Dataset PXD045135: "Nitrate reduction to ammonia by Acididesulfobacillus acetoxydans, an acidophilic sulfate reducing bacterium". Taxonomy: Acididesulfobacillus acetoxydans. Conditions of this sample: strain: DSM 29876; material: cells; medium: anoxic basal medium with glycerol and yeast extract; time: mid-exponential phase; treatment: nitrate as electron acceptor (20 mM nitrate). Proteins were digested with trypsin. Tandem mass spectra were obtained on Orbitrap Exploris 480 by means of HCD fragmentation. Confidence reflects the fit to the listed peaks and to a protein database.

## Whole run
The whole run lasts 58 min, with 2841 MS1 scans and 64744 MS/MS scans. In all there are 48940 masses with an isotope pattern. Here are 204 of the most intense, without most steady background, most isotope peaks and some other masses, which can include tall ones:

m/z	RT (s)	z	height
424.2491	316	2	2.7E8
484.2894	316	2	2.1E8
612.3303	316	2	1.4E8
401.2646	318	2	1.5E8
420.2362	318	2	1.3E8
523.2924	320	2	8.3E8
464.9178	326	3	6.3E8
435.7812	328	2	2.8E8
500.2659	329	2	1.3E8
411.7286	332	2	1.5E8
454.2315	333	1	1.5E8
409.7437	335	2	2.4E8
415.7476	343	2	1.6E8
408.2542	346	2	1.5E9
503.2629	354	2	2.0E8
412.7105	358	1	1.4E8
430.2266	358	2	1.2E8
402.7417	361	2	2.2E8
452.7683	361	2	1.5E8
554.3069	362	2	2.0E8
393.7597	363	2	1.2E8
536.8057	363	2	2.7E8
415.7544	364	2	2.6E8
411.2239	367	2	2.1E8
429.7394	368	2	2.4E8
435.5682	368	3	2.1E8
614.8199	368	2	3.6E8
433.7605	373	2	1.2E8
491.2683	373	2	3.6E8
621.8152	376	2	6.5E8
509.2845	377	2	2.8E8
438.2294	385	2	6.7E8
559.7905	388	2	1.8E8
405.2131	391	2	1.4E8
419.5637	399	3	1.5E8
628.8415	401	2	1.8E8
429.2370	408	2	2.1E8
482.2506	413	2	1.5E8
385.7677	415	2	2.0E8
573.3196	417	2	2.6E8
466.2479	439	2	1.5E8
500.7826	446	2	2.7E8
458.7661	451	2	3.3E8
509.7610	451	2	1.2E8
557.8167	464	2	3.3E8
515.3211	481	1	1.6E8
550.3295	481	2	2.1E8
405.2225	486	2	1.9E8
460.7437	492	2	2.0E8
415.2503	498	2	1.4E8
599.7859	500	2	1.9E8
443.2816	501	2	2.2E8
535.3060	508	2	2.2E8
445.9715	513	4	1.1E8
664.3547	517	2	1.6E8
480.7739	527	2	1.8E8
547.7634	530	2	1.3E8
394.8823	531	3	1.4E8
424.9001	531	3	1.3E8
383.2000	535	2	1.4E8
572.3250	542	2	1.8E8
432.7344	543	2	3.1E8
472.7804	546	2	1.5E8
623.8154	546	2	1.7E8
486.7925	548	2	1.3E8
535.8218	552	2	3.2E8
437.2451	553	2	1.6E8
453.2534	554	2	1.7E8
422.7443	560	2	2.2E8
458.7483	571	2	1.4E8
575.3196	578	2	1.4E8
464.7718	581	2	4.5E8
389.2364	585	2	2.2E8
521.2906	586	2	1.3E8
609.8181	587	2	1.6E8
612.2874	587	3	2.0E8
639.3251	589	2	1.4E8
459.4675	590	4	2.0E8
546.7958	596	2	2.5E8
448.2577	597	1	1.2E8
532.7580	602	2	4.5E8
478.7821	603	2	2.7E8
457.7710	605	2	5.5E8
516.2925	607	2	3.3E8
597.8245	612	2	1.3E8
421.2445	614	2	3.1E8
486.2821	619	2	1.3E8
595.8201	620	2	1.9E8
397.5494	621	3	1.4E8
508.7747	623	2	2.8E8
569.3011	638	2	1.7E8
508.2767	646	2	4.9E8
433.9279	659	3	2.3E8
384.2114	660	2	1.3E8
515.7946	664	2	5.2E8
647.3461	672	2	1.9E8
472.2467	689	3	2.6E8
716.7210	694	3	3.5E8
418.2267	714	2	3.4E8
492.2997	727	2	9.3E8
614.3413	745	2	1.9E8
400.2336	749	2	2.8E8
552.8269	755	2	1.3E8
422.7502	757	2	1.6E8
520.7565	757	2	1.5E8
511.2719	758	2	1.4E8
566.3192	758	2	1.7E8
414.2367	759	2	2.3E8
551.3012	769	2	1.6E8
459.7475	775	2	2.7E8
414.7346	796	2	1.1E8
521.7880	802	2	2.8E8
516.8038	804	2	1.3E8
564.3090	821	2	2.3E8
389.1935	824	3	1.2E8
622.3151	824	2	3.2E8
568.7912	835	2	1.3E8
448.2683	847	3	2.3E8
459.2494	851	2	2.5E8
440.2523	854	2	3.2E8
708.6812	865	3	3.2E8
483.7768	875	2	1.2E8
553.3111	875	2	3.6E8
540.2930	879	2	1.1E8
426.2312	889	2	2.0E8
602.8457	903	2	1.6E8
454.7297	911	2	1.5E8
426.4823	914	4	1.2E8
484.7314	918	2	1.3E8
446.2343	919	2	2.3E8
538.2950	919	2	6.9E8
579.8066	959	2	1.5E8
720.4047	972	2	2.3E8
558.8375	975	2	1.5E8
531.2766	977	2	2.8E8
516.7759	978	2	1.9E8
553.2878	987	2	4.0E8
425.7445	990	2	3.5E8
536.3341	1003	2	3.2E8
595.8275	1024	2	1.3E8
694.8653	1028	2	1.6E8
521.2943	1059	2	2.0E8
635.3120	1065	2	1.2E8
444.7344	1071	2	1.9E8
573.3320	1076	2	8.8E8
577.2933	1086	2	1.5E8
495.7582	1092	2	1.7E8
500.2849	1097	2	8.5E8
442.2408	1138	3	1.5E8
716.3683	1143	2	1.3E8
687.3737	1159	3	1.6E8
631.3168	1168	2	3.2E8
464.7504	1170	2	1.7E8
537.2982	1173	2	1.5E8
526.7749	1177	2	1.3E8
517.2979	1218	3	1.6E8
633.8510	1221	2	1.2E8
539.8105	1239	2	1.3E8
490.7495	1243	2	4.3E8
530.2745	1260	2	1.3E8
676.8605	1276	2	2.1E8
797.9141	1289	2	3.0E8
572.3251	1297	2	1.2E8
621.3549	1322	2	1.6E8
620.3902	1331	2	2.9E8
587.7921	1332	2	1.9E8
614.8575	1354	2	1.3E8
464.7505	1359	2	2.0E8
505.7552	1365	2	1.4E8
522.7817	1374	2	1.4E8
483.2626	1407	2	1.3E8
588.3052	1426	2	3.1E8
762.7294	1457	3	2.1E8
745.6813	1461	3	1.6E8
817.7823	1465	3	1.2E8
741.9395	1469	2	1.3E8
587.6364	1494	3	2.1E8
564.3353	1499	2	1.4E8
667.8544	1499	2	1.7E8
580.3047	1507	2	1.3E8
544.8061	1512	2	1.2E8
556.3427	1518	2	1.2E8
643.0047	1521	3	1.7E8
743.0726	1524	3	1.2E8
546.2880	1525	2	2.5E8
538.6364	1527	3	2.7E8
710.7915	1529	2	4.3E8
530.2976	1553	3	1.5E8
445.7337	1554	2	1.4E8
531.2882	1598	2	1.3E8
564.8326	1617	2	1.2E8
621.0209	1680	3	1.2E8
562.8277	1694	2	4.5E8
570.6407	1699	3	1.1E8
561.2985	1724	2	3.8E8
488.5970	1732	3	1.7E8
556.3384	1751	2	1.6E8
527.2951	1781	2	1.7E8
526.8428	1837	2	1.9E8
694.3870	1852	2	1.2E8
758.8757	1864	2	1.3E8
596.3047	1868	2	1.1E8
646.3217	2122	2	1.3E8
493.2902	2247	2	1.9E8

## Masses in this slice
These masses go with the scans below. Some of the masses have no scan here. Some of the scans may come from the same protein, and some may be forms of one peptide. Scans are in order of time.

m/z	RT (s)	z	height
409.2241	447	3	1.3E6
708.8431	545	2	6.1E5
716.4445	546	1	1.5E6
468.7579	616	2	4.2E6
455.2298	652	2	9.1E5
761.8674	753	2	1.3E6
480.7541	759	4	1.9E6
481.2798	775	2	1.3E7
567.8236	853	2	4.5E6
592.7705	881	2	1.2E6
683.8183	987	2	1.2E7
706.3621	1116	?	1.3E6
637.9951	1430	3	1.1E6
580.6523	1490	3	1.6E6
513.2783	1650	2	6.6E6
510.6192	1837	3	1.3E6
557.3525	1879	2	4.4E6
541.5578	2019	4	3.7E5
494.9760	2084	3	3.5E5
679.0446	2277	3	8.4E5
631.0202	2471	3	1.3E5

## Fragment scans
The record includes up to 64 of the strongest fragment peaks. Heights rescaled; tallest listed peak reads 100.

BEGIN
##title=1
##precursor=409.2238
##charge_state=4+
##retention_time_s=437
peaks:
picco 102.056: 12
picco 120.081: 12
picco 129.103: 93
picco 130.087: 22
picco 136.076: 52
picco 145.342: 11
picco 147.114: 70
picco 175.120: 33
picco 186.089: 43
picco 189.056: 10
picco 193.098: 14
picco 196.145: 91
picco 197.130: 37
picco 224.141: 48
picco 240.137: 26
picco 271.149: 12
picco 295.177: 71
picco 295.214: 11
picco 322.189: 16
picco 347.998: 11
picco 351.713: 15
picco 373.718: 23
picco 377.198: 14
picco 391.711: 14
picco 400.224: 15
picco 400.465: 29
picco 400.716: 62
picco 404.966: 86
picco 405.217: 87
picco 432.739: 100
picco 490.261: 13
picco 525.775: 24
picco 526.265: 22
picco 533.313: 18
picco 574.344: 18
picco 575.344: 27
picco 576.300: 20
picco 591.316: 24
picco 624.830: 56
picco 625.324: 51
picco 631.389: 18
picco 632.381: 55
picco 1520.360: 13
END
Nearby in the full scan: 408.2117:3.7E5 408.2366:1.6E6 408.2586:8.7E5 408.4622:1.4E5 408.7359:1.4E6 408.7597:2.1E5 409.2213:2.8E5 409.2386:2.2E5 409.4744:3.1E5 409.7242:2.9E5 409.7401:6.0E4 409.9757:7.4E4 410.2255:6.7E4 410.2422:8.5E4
Identified fragments: y1 +R 175.12; y2 +F 322.19; y6++ 432.74; y7++ +D 490.26; y8++ +A 525.78; y9++ +T 576.30; y10++ +P 624.83; b2-H2O 240.14; b7-NH3++ 377.20; parent-NH3++++ 404.97; imm. E 102.06; imm. F 120.08; parent-NH3++++ isotope 405.22
Matches:
1. KEKPTADKREEFR (confidence 0.99)

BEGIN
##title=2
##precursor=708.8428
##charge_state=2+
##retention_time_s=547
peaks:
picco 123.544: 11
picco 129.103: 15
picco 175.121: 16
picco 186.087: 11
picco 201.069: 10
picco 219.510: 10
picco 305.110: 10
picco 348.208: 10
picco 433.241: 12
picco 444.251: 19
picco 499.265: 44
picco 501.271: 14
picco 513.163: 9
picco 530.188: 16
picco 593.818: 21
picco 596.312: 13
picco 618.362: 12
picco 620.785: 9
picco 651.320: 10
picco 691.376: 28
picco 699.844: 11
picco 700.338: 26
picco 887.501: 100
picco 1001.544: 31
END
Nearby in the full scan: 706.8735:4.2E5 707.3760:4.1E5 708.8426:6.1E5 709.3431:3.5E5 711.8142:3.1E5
Identified fragments: y1 +R 175.12; y5 618.36; y8 +PTA 887.50; y8++ 444.25; y9 +N 1001.54; y9++ 501.27; y11++ +GQ 593.82; y12++ +D 651.32; b5 530.19; b5-NH3 513.16; parent-H2O++ 699.84; parent-NH3++ 700.34; internal GQ 186.09
Matches:
1. DDGQNPTASLKDR (confidence 0.99)

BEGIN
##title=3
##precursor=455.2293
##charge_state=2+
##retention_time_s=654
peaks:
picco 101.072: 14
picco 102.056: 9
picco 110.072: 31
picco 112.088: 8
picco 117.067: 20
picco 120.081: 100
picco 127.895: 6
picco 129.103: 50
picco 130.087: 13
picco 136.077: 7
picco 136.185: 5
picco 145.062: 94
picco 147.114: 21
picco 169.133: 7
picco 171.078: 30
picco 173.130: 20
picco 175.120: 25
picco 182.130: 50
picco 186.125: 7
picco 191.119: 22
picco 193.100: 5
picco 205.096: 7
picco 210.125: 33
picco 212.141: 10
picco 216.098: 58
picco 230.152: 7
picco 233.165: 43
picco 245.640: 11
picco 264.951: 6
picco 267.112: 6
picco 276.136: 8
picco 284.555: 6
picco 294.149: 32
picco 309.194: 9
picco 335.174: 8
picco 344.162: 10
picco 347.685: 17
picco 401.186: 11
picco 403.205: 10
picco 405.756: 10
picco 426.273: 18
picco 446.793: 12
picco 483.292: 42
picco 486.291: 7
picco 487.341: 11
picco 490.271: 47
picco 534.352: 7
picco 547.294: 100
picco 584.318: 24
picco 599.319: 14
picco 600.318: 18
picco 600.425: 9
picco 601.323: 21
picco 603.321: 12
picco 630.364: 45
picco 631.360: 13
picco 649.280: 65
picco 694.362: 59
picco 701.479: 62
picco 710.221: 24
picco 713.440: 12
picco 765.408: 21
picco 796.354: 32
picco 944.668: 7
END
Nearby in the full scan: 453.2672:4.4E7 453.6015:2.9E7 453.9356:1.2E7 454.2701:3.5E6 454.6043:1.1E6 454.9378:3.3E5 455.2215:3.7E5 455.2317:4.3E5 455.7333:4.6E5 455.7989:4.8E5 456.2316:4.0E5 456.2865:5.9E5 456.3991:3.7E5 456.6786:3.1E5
Identified fragments: y1 +K 147.11; y2 +M[Oxidation] 294.15; y4 +PV 490.27; y4++ 245.64; y5 +G 547.29; y6 +F 694.36; y6++ 347.69; y7 +A 765.41; b2 +SG 145.06; b3 +A 216.10; y1-H2O 129.10; y1-NH3 130.09; y2-CH4SO 230.15; y4-CH4SO 426.27; y5-CH4SO 483.29; y6-CH4SO 630.36; y8-NH3++ 403.21; a2 117.07; internal GAF 276.14; internal GPVM[Oxidation] 401.19; imm. F 120.08
Matches:
1. SGAFGPVM[Oxidation]K (confidence 0.99)

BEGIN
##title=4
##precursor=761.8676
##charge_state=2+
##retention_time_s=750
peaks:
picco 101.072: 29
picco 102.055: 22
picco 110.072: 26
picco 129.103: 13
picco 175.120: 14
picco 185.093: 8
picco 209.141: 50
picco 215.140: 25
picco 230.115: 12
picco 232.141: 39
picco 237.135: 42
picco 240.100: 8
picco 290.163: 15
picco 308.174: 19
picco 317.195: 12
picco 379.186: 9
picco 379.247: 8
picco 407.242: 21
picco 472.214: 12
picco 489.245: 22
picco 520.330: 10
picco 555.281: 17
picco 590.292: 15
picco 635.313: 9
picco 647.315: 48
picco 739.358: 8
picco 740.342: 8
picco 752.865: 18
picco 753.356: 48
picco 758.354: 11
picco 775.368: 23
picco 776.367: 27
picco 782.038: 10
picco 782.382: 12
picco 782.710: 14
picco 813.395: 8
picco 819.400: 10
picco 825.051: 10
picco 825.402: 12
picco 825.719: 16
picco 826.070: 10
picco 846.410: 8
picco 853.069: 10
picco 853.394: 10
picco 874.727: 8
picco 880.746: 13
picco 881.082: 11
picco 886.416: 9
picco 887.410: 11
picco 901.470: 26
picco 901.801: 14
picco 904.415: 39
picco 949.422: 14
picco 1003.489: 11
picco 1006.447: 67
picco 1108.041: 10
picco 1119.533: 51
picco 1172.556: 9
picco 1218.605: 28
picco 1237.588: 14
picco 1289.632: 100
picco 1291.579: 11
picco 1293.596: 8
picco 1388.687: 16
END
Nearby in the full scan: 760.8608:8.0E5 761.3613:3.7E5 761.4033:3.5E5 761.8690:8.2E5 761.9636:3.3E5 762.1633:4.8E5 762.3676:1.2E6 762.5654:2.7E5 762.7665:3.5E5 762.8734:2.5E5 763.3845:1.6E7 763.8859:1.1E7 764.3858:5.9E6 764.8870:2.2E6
Identified fragments: y1 +R 175.12; y2 +G 232.14; y13 1237.59; b4 472.21; b8 846.41; b13 1291.58; parent-H2O++ 752.87; parent-NH3++ 753.36; imm. E 102.06
Matches:
1. REGEIFGGTGTGEGR (confidence 0.90)

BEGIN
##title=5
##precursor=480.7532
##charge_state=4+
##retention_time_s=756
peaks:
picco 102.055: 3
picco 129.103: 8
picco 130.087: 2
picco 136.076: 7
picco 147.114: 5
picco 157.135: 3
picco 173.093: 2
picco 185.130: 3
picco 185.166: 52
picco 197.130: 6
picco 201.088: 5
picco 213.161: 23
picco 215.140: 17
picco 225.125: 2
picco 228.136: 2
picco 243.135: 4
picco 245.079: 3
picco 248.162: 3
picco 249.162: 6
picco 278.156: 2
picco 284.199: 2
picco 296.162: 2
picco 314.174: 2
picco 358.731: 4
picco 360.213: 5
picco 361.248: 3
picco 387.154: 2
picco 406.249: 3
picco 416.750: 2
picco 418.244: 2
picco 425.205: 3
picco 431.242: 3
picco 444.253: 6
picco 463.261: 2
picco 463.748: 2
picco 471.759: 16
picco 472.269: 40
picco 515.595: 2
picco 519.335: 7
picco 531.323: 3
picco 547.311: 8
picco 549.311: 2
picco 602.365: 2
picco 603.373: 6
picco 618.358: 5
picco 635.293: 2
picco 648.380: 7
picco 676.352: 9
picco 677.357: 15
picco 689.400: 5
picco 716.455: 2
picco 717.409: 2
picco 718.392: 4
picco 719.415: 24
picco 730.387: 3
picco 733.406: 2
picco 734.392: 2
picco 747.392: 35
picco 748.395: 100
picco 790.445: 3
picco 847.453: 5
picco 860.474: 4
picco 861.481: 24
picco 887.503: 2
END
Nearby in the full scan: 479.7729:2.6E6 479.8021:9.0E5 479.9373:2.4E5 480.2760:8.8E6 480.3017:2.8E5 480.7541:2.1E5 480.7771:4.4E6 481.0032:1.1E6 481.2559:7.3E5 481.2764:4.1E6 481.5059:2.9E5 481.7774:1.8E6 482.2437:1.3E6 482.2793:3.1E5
Against scan 2, the neutral mass is about 503.31 Da heavier. Recurring here: scan 2's y5, y8 and y8++.
Identified fragments: y3 +KDR 418.24; y4 +L 531.32; y5 +S 618.36; y6 +A 689.40; y7 +T 790.45; y8 +P 887.50; y8++ 444.25; y14+++ 515.60; a2 249.16; imm. Y 136.08
Matches:
1. LYVKDDGQNPTASLKDR (confidence 0.90)
Apparently also in the isolation window: VLAEGELTK (2+), giving y1 147.11; b2 213.16; y2 248.16; b3 284.20; y3 361.25; y5 547.31; y6 676.35; y7 747.39; y8 860.47

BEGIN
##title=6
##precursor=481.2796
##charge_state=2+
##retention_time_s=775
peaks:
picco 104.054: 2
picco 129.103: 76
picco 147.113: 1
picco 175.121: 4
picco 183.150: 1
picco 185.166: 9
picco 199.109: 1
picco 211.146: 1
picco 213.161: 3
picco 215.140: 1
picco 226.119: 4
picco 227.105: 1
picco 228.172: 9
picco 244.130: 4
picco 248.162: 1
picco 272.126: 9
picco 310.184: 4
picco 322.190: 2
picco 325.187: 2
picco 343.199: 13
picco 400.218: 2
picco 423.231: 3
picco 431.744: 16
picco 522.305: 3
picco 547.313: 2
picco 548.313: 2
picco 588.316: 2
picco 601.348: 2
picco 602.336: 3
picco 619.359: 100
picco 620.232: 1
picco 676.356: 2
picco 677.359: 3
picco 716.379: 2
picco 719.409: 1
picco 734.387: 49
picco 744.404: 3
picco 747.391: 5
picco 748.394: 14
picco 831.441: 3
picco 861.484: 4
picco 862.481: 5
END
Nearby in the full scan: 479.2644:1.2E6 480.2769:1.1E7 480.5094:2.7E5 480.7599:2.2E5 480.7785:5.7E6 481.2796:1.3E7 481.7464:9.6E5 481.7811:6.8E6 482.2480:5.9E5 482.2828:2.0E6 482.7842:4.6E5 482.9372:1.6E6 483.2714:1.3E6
Identified fragments: y1 +R 175.12; y2 +F 322.19; y4 +SI 522.31; y5 +P 619.36; y5++ 310.18; y6 +D 734.39; y7 +K 862.48; y7++ 431.74; b2 +VK 228.17; b3 +D 343.20; y5-H2O 601.35; y5-NH3 602.34; y6-H2O 716.38; b2-NH3 211.15; b3-H2O 325.19; internal KD 244.13
Matches:
1. VKDPSIFR (confidence 0.99)

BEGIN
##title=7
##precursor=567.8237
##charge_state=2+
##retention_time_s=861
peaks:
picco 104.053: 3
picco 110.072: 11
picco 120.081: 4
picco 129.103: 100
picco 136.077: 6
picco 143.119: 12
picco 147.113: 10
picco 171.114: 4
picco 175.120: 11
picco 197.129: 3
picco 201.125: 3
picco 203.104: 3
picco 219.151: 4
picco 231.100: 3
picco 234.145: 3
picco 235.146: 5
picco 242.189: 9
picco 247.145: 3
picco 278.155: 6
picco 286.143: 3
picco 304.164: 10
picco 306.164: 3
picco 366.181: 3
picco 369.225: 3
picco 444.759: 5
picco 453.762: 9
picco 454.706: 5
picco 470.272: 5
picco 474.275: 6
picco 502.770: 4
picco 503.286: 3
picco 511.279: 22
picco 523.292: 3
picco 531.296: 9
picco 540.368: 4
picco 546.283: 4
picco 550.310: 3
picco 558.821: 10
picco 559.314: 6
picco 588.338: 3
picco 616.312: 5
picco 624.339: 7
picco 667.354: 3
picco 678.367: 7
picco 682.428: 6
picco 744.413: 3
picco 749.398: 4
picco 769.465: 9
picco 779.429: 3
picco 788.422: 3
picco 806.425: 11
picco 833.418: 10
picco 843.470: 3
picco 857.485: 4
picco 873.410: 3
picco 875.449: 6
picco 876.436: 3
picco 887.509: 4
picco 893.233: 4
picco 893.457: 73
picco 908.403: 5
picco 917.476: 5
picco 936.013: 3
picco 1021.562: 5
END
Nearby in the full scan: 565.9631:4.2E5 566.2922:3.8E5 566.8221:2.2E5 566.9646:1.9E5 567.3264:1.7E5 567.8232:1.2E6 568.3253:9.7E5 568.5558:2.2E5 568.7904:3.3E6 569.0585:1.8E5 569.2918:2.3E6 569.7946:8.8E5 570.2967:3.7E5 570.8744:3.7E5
Identified fragments: y1 +K 147.11; y2 +M 278.16; y4 +PV 474.28; y5 +G 531.30; y6 +F 678.37; y7 +A 749.40; y8 +G 806.43; y9 +S 893.46; y10 +K 1021.56; y10++ 511.28; b2 +IK 242.19; b9 857.49; y1-H2O 129.10; y9-H2O 875.45; y9-NH3 876.44; y10-NH3++ 502.77; parent-H2O++ 558.82; parent-NH3++ 559.31; imm. M 104.05; imm. F 120.08
Matches:
1. IKSGAFGPVMK (confidence 0.99)

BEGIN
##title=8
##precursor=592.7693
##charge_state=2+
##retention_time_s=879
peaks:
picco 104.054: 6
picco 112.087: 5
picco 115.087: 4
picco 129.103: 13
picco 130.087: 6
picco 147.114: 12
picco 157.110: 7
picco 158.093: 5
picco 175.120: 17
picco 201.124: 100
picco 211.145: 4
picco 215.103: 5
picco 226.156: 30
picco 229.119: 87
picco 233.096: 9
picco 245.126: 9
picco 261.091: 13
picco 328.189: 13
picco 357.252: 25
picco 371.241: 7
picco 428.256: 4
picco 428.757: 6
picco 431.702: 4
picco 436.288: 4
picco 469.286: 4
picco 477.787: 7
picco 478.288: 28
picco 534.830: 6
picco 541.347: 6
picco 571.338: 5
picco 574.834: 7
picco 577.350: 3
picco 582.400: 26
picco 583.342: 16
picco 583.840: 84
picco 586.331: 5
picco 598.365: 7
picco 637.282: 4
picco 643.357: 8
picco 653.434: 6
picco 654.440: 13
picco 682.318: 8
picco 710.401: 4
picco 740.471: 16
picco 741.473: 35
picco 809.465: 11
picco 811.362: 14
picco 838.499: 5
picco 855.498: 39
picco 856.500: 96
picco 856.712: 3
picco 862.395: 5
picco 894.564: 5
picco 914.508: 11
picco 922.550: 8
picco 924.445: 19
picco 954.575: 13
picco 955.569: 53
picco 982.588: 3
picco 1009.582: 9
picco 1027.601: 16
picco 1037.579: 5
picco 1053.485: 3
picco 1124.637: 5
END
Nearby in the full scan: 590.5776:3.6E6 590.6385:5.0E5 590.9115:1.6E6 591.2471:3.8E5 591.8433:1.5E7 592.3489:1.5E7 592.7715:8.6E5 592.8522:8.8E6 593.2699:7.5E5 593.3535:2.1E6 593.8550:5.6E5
Identified fragments: y1 +R 175.12; y5 682.32; y6 +E 811.36; y7 +I 924.45; y8 +E 1053.49; b2 +ME 261.09; y1-H2O 157.11; y1-NH3 158.09; a2 233.10; imm. M 104.05; imm. R-NH3 112.09
Matches:
1. MEIEENTYR (confidence 0.90)
Apparently also in the isolation window: DLVDSAPKPIK (2+), giving y1 147.11; b2 229.12; b3 328.19; y3 357.25; y5 582.40; y6 653.43; y7 740.47; y8 855.50

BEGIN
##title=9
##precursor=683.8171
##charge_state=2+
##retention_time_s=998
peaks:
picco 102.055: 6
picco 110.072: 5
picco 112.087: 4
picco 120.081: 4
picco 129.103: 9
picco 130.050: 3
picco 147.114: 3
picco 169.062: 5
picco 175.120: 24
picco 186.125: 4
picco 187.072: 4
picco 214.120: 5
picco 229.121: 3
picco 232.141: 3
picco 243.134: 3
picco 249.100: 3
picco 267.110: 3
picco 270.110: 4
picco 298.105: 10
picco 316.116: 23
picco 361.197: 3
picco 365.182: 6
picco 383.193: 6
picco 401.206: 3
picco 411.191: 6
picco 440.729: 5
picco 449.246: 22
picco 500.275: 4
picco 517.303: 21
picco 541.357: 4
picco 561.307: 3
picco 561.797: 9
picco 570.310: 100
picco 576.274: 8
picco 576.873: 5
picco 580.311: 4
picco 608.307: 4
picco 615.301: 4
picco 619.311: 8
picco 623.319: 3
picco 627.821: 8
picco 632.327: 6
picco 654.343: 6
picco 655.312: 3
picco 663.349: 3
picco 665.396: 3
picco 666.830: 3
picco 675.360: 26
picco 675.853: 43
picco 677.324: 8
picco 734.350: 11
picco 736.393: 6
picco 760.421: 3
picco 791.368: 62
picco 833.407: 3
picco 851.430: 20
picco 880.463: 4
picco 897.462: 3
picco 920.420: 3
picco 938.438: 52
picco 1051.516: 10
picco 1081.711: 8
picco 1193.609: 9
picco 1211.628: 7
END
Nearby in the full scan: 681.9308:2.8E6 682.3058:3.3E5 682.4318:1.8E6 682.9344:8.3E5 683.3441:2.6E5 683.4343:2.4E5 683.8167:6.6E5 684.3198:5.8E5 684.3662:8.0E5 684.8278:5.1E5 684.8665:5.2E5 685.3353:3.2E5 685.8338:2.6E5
Compared with scan 4, the neutral mass is about 156.10 Da lighter. The peaks in common include that scan's y1 and y2. Moved by the same mass: scan 4's b4 to 316.12 (b3 here).
Identified fragments: y1 +R 175.12; y2 +G 232.14; y7 677.32; y8 +G 734.35; y10 +FG 938.44; y11 +I 1051.52; b2 +EG 187.07; b3 +E 316.12; b5 +IF 576.27; b8 +GGT 791.37; y10-H2O 920.42; b2-H2O 169.06; b3-H2O 298.11; b4-H2O 411.19; a1 102.06; imm. R-NH3 112.09; imm. F 120.08
Matches:
1. EGEIFGGTGTGEGR (confidence 0.99)

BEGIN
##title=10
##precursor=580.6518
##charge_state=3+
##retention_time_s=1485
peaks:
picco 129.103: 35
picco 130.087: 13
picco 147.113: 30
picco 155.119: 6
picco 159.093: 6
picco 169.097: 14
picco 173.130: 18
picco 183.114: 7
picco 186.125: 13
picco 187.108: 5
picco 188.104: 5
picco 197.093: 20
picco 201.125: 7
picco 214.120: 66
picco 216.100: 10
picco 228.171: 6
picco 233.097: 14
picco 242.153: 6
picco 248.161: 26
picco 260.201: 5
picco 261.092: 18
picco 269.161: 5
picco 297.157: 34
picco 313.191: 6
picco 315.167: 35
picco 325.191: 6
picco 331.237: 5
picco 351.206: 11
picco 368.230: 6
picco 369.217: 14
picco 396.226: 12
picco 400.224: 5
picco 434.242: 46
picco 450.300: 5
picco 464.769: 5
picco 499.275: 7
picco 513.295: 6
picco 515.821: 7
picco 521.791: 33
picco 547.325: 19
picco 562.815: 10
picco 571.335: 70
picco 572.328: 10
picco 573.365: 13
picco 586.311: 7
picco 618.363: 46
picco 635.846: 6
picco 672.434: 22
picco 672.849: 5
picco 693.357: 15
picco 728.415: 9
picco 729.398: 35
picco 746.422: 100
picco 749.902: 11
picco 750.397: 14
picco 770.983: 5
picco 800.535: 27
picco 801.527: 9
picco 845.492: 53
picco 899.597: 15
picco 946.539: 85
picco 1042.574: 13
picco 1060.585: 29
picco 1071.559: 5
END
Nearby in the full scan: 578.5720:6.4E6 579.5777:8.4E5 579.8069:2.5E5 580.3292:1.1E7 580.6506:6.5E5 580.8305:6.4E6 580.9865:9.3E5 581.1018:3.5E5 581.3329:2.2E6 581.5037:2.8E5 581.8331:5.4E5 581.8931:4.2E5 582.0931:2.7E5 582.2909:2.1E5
Identified fragments: y8 1042.57; y8++ 521.79; y9++ +E 586.31; y10++ +V 635.85; y11++ +D 693.36; y12++ +L 749.90; b3 +AGI 242.15; y12++ isotope 750.40
Matches:
1. AGILDVEYDYGKIKR (confidence 0.90)
Apparently also in the isolation window: VNTVQALWTK (2+), giving y1 147.11; b2 214.12; y2 248.16; b3 315.17; y3 434.24; y4 547.33; y5 618.36; y6 746.42; y7 845.49; y8 946.54; y9 1060.59

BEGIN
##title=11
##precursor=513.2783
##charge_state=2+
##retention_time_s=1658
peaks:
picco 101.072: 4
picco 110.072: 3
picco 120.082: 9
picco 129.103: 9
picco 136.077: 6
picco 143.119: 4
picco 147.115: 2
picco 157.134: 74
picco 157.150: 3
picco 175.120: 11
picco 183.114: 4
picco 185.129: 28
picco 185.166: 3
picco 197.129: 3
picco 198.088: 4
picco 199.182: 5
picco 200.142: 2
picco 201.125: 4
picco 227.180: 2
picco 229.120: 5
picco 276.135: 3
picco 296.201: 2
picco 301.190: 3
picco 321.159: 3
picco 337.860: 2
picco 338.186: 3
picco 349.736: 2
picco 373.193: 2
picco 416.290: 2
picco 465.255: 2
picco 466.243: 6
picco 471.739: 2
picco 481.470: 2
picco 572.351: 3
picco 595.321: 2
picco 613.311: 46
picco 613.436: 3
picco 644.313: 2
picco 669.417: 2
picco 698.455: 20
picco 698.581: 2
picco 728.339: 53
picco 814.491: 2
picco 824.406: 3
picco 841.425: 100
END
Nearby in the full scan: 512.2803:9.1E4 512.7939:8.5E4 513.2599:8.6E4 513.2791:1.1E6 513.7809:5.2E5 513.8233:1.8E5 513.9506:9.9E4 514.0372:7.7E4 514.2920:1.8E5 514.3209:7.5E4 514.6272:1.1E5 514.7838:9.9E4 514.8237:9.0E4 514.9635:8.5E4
Identified fragments: y1 +R 175.12; y2 +Y 338.19; y3 +Q 466.24; y4 +F 613.31; y5 +D 728.34; y6 +L 841.43; b2 +AI 185.13; y2-NH3 321.16; y6-NH3 824.41; a2 157.13; internal LD-CO 201.13; internal LD 229.12; internal FQ 276.14; imm. Q 101.07; imm. F 120.08; imm. Y 136.08
Matches:
1. AILDFQYR (confidence 0.99)

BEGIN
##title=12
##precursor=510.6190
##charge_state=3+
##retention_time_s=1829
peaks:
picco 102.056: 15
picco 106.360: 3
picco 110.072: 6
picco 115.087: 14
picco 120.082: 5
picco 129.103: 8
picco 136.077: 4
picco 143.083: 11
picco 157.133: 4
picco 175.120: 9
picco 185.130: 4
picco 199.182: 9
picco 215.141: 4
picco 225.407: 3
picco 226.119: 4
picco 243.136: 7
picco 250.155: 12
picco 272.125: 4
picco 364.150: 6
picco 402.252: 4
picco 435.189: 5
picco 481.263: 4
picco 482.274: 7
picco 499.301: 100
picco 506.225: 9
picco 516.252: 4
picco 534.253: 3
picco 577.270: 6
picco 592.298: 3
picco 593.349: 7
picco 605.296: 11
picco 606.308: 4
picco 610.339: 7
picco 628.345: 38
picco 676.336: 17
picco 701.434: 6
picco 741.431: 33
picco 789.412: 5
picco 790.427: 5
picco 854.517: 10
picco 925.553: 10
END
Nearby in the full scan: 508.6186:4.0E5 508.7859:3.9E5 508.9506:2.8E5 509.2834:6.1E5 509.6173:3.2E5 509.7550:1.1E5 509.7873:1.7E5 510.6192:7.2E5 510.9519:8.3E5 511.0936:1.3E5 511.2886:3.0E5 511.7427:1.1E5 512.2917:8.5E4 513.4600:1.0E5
Identified fragments: y1 +R 175.12; y3 +QV 402.25; y4 +P 499.30; y4++ 250.16; y5 +E 628.35; y6 +L 741.43; y7 +L 854.52; y8 +A 925.55; b2 +AA 143.08; b3 +E 272.13; b4 +Y 435.19; b5 +A 506.23; b6 +V 605.30; b7 +A 676.34; b8 +L 789.41; y4-NH3 482.27; y5-H2O 610.34; a2 115.09; internal AL-CO 157.13; internal AL 185.13; internal LE-CO 215.14; internal PQ 226.12; internal LE 243.14; internal AEY 364.15; imm. E 102.06; imm. Y 136.08
Matches:
1. AAEYAVALLEPQVR (confidence 0.99)

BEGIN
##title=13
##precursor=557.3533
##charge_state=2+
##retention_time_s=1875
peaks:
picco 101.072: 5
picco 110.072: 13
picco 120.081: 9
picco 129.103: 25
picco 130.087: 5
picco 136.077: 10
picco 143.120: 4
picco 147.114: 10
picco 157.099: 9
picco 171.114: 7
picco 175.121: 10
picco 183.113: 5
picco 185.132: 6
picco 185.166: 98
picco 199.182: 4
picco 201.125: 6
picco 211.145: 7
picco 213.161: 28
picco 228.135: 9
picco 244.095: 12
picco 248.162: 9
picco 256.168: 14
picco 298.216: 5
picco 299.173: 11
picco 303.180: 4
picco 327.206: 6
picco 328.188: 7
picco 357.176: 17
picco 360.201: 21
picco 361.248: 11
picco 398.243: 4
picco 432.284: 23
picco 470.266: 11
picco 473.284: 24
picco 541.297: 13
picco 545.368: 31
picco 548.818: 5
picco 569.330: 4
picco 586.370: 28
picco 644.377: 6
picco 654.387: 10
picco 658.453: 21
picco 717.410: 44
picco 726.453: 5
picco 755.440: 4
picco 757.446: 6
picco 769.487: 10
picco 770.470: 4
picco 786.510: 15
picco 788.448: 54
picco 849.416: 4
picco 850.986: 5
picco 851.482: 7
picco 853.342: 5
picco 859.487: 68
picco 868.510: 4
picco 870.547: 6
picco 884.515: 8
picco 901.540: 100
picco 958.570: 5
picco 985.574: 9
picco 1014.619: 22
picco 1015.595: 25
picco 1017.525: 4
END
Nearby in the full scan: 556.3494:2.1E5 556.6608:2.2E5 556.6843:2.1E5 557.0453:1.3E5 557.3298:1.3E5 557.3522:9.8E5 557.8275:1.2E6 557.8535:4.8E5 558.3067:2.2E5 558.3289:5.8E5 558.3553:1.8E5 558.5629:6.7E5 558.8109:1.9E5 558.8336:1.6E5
Identified fragments: y1 +K 147.11; y2 +T 248.16; y3 +L 361.25; y4 +A 432.28; y5 +L 545.37; y6 +I 658.45; y7 +Q 786.51; y8 +D 901.54; y9 +L 1014.62; b2 +VL 213.16; b3 +D 328.19; b5 +QI 569.33; y1-H2O 129.10; y1-NH3 130.09; y7-NH3 769.49; y8-NH3 884.52; a2 185.17; internal DQ 244.10; internal ILA 298.22; internal LDQ 357.18; internal LDQI 470.27; imm. Q 101.07
Matches:
1. VLDQILALTK (confidence 0.99)
Apparently also in the isolation window: VGVAAMLLGAGR (2+), giving b2 157.10; y1 175.12; b3 256.17; y3 303.18; b4 327.21; y4 360.20; b5 398.24; y5 473.28; y6 586.37; y7 717.41; y8 788.45; y9 859.49

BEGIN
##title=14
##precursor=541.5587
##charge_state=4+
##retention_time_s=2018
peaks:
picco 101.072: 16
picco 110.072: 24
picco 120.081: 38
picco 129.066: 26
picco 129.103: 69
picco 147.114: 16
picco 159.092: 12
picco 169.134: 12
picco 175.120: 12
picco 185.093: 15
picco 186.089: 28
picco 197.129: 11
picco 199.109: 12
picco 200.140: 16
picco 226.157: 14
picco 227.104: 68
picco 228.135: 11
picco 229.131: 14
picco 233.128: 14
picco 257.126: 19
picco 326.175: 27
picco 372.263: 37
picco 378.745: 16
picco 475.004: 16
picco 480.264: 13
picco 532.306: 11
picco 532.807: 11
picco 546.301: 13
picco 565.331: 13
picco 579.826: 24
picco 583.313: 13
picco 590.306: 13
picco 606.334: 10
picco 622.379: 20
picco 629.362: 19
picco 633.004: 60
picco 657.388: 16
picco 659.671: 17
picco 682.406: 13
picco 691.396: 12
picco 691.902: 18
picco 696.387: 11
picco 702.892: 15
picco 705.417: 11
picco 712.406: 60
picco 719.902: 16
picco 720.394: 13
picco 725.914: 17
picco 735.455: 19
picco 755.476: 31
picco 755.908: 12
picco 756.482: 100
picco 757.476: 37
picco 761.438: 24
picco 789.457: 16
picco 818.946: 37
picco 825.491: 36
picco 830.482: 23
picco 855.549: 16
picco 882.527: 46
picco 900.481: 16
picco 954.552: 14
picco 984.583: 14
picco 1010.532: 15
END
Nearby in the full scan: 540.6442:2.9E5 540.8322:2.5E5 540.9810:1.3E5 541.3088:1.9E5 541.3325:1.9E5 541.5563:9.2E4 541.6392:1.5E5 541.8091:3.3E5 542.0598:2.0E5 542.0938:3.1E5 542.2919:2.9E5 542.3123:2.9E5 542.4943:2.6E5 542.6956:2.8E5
Identified fragments: y1 +K 147.11; y3 +PK 372.26; y7 830.48; y12++ 691.40; y14++ +PV 789.46; b3 +GGA 186.09; y1-H2O 129.10; y9-NH3++ 532.31; imm. H 110.07; imm. F 120.08; imm. W 159.09; y9-NH3++ isotope 532.81; y12++ isotope 691.90
Matches:
1. GGAITWPVITSLHPVFDPKK (confidence 0.90)

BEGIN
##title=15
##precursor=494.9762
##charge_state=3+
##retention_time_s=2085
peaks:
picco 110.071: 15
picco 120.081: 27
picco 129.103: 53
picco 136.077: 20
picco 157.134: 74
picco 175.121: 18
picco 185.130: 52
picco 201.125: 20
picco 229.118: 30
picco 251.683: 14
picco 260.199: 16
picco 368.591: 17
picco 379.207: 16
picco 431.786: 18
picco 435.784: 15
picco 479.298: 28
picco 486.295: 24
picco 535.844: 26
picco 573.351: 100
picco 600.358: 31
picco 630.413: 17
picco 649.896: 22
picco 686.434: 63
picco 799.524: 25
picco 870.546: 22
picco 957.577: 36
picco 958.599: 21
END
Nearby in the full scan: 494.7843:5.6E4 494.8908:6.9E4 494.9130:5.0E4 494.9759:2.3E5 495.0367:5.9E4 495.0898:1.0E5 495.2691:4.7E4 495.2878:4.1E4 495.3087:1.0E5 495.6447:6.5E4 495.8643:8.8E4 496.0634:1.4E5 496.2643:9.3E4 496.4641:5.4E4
Identified fragments: y1 +R 175.12; y6 573.35; y7 +L 686.43; y8 +L 799.52; y9 +A 870.55; y9++ 435.78; y10 +S 957.58; y10++ 479.30; y11++ +L 535.84; y12++ +E 600.36; y13++ +V 649.90; b2 +AL 185.13; a2 157.13; internal LS 201.13; internal VE 229.12
Matches:
1. ALVELSALLGGVGKR (confidence 0.99)

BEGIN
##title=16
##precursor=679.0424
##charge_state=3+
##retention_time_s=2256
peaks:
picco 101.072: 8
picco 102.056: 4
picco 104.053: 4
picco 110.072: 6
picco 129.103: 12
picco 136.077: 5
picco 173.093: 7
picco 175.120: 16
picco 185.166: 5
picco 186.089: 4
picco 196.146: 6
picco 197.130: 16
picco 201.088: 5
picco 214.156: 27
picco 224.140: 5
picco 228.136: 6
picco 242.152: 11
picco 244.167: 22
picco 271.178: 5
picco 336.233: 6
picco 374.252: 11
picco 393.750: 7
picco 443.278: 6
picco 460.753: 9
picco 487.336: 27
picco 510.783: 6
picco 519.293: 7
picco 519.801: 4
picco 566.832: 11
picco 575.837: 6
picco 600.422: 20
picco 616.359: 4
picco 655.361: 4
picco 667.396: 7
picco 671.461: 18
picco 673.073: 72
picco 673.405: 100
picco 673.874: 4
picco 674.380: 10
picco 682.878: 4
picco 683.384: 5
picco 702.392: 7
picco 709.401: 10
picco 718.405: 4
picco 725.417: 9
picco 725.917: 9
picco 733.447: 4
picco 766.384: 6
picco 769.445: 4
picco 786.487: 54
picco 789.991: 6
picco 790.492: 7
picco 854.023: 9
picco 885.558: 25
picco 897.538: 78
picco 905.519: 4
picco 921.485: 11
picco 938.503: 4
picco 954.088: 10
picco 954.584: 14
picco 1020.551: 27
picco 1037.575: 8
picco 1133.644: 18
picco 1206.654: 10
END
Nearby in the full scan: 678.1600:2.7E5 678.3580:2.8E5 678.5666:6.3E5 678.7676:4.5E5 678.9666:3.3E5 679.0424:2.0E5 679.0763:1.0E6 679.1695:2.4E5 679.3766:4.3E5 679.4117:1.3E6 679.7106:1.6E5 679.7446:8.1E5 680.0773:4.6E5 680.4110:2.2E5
Relative to scan 14, this peptide measures about 128.10 Da lighter. Shared peaks include that scan's b3. Moved by the same mass, divided by the ion's charge: scan 14's y3 to 244.17 (y2 here), y7 to 702.39 (y6 here), y14++ to 725.42 (y13++ here).
Identified fragments: y2 +PK 244.17; y6 702.39; y13++ 725.42; b3 +GGA 186.09; y1-H2O 129.10; imm. H 110.07; y13++ isotope 725.92
Matches:
1. GGAITWPVITSLHPVFDPK (confidence 0.60)
2. none of these (confidence 0.40)
Apparently also in the isolation window: QLSQLRPDVLVDAILAKR (3+), giving y1 175.12; b2 242.15; y3 374.25; y4 487.34; y5 600.42; y6 671.46; y7 786.49; b8 938.50; b9 1037.58

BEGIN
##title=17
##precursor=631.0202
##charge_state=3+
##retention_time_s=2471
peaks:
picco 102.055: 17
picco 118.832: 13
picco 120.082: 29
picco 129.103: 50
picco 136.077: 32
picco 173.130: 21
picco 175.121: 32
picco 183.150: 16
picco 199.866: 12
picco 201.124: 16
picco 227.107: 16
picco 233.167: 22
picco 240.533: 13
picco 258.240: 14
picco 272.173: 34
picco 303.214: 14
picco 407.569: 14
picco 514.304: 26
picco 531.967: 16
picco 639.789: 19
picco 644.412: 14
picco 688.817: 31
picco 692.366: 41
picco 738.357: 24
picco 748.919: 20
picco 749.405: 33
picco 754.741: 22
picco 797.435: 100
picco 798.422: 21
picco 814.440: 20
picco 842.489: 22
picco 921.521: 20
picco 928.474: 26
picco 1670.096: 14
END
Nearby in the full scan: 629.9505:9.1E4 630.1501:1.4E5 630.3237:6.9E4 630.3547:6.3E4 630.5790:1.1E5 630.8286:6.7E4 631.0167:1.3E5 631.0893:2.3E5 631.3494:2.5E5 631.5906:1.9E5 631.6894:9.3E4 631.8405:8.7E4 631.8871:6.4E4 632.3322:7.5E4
Identified fragments: y1 +R 175.12; y4 +PEL 514.30; y8 842.49; b2 +TV 201.12; b8 921.52; a2 173.13; imm. E 102.06; imm. F 120.08; imm. Y 136.08
Matches:
1. TVSPLFLYGAGSALPELR (confidence 0.90)

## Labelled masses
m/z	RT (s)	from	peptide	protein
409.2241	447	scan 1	KEKPTADKREEFR	CRISPR-associated protein Cmr1 (A0A8S0Y046)
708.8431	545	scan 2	DDGQNPTASLKDR	Threonine synthase (A0A8S0WHY0)
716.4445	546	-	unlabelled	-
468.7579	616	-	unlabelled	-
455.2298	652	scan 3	SGAFGPVM[Oxidation]K	CRISPR-associated protein Cmr1 (A0A8S0Y046)
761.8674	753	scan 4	REGEIFGGTGTGEGR	CRISPR-associated protein Cmr1 (A0A8S0Y046)
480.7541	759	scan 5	LYVKDDGQNPTASLKDR	Threonine synthase (A0A8S0WHY0)
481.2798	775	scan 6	VKDPSIFR	Threonine synthase (A0A8S0WHY0)
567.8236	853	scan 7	IKSGAFGPVMK	CRISPR-associated protein Cmr1 (A0A8S0Y046)
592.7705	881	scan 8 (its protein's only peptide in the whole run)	MEIEENTYR	Acyl-coenzyme A thioesterase THEM4 (A0A8S0XVZ0) (rests on one peptide)
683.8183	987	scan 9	EGEIFGGTGTGEGR	CRISPR-associated protein Cmr1 (A0A8S0Y046)
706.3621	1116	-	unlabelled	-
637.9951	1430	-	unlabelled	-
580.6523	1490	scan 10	AGILDVEYDYGKIKR	Threonine synthase (A0A8S0WHY0)
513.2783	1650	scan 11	AILDFQYR	CRISPR-associated protein Cmr1 (A0A8S0Y046)
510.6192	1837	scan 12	AAEYAVALLEPQVR	Phosphotransferase system lactose/cellobiose-specific IIB subunit (A0A8S0Y0C6)
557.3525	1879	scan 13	VLDQILALTK	Phosphotransferase system lactose/cellobiose-specific IIB subunit (A0A8S0Y0C6)
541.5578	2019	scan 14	GGAITWPVITSLHPVFDPKK	CRISPR-associated protein Cmr1 (A0A8S0Y046)
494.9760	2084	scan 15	ALVELSALLGGVGKR	CRISPR-associated protein Cmr1 (A0A8S0Y046)
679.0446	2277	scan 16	GGAITWPVITSLHPVFDPK (uncertain)	CRISPR-associated protein Cmr1 (A0A8S0Y046), if the peptide is right
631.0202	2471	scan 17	TVSPLFLYGAGSALPELR	CRISPR-associated protein Cmr1 (A0A8S0Y046)

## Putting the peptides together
- Scans 1, 3, 4, 7, 9, 11, 14, 15 and 17: 9 peptides of CRISPR-associated protein Cmr1 (DEACI_0434, A0A8S0Y046). These scans cover residues 2-27, 54-68, 75-85, 132-146 and 262-293 of its 303 residues. Scan 16 may belong here too.
- Scans 2, 5, 6 and 10: 4 peptides of Threonine synthase (DEACI_0294, A0A8S0WHY0). These scans cover residues 32-46, 56-63 and 101-117 of its 415 residues.
- Scans 12 and 13: 2 peptides of Phosphotransferase system lactose/cellobiose-specific IIB subunit (DEACI_3468, A0A8S0Y0C6). These scans cover residues 45-58 and 91-100 of its 104 residues.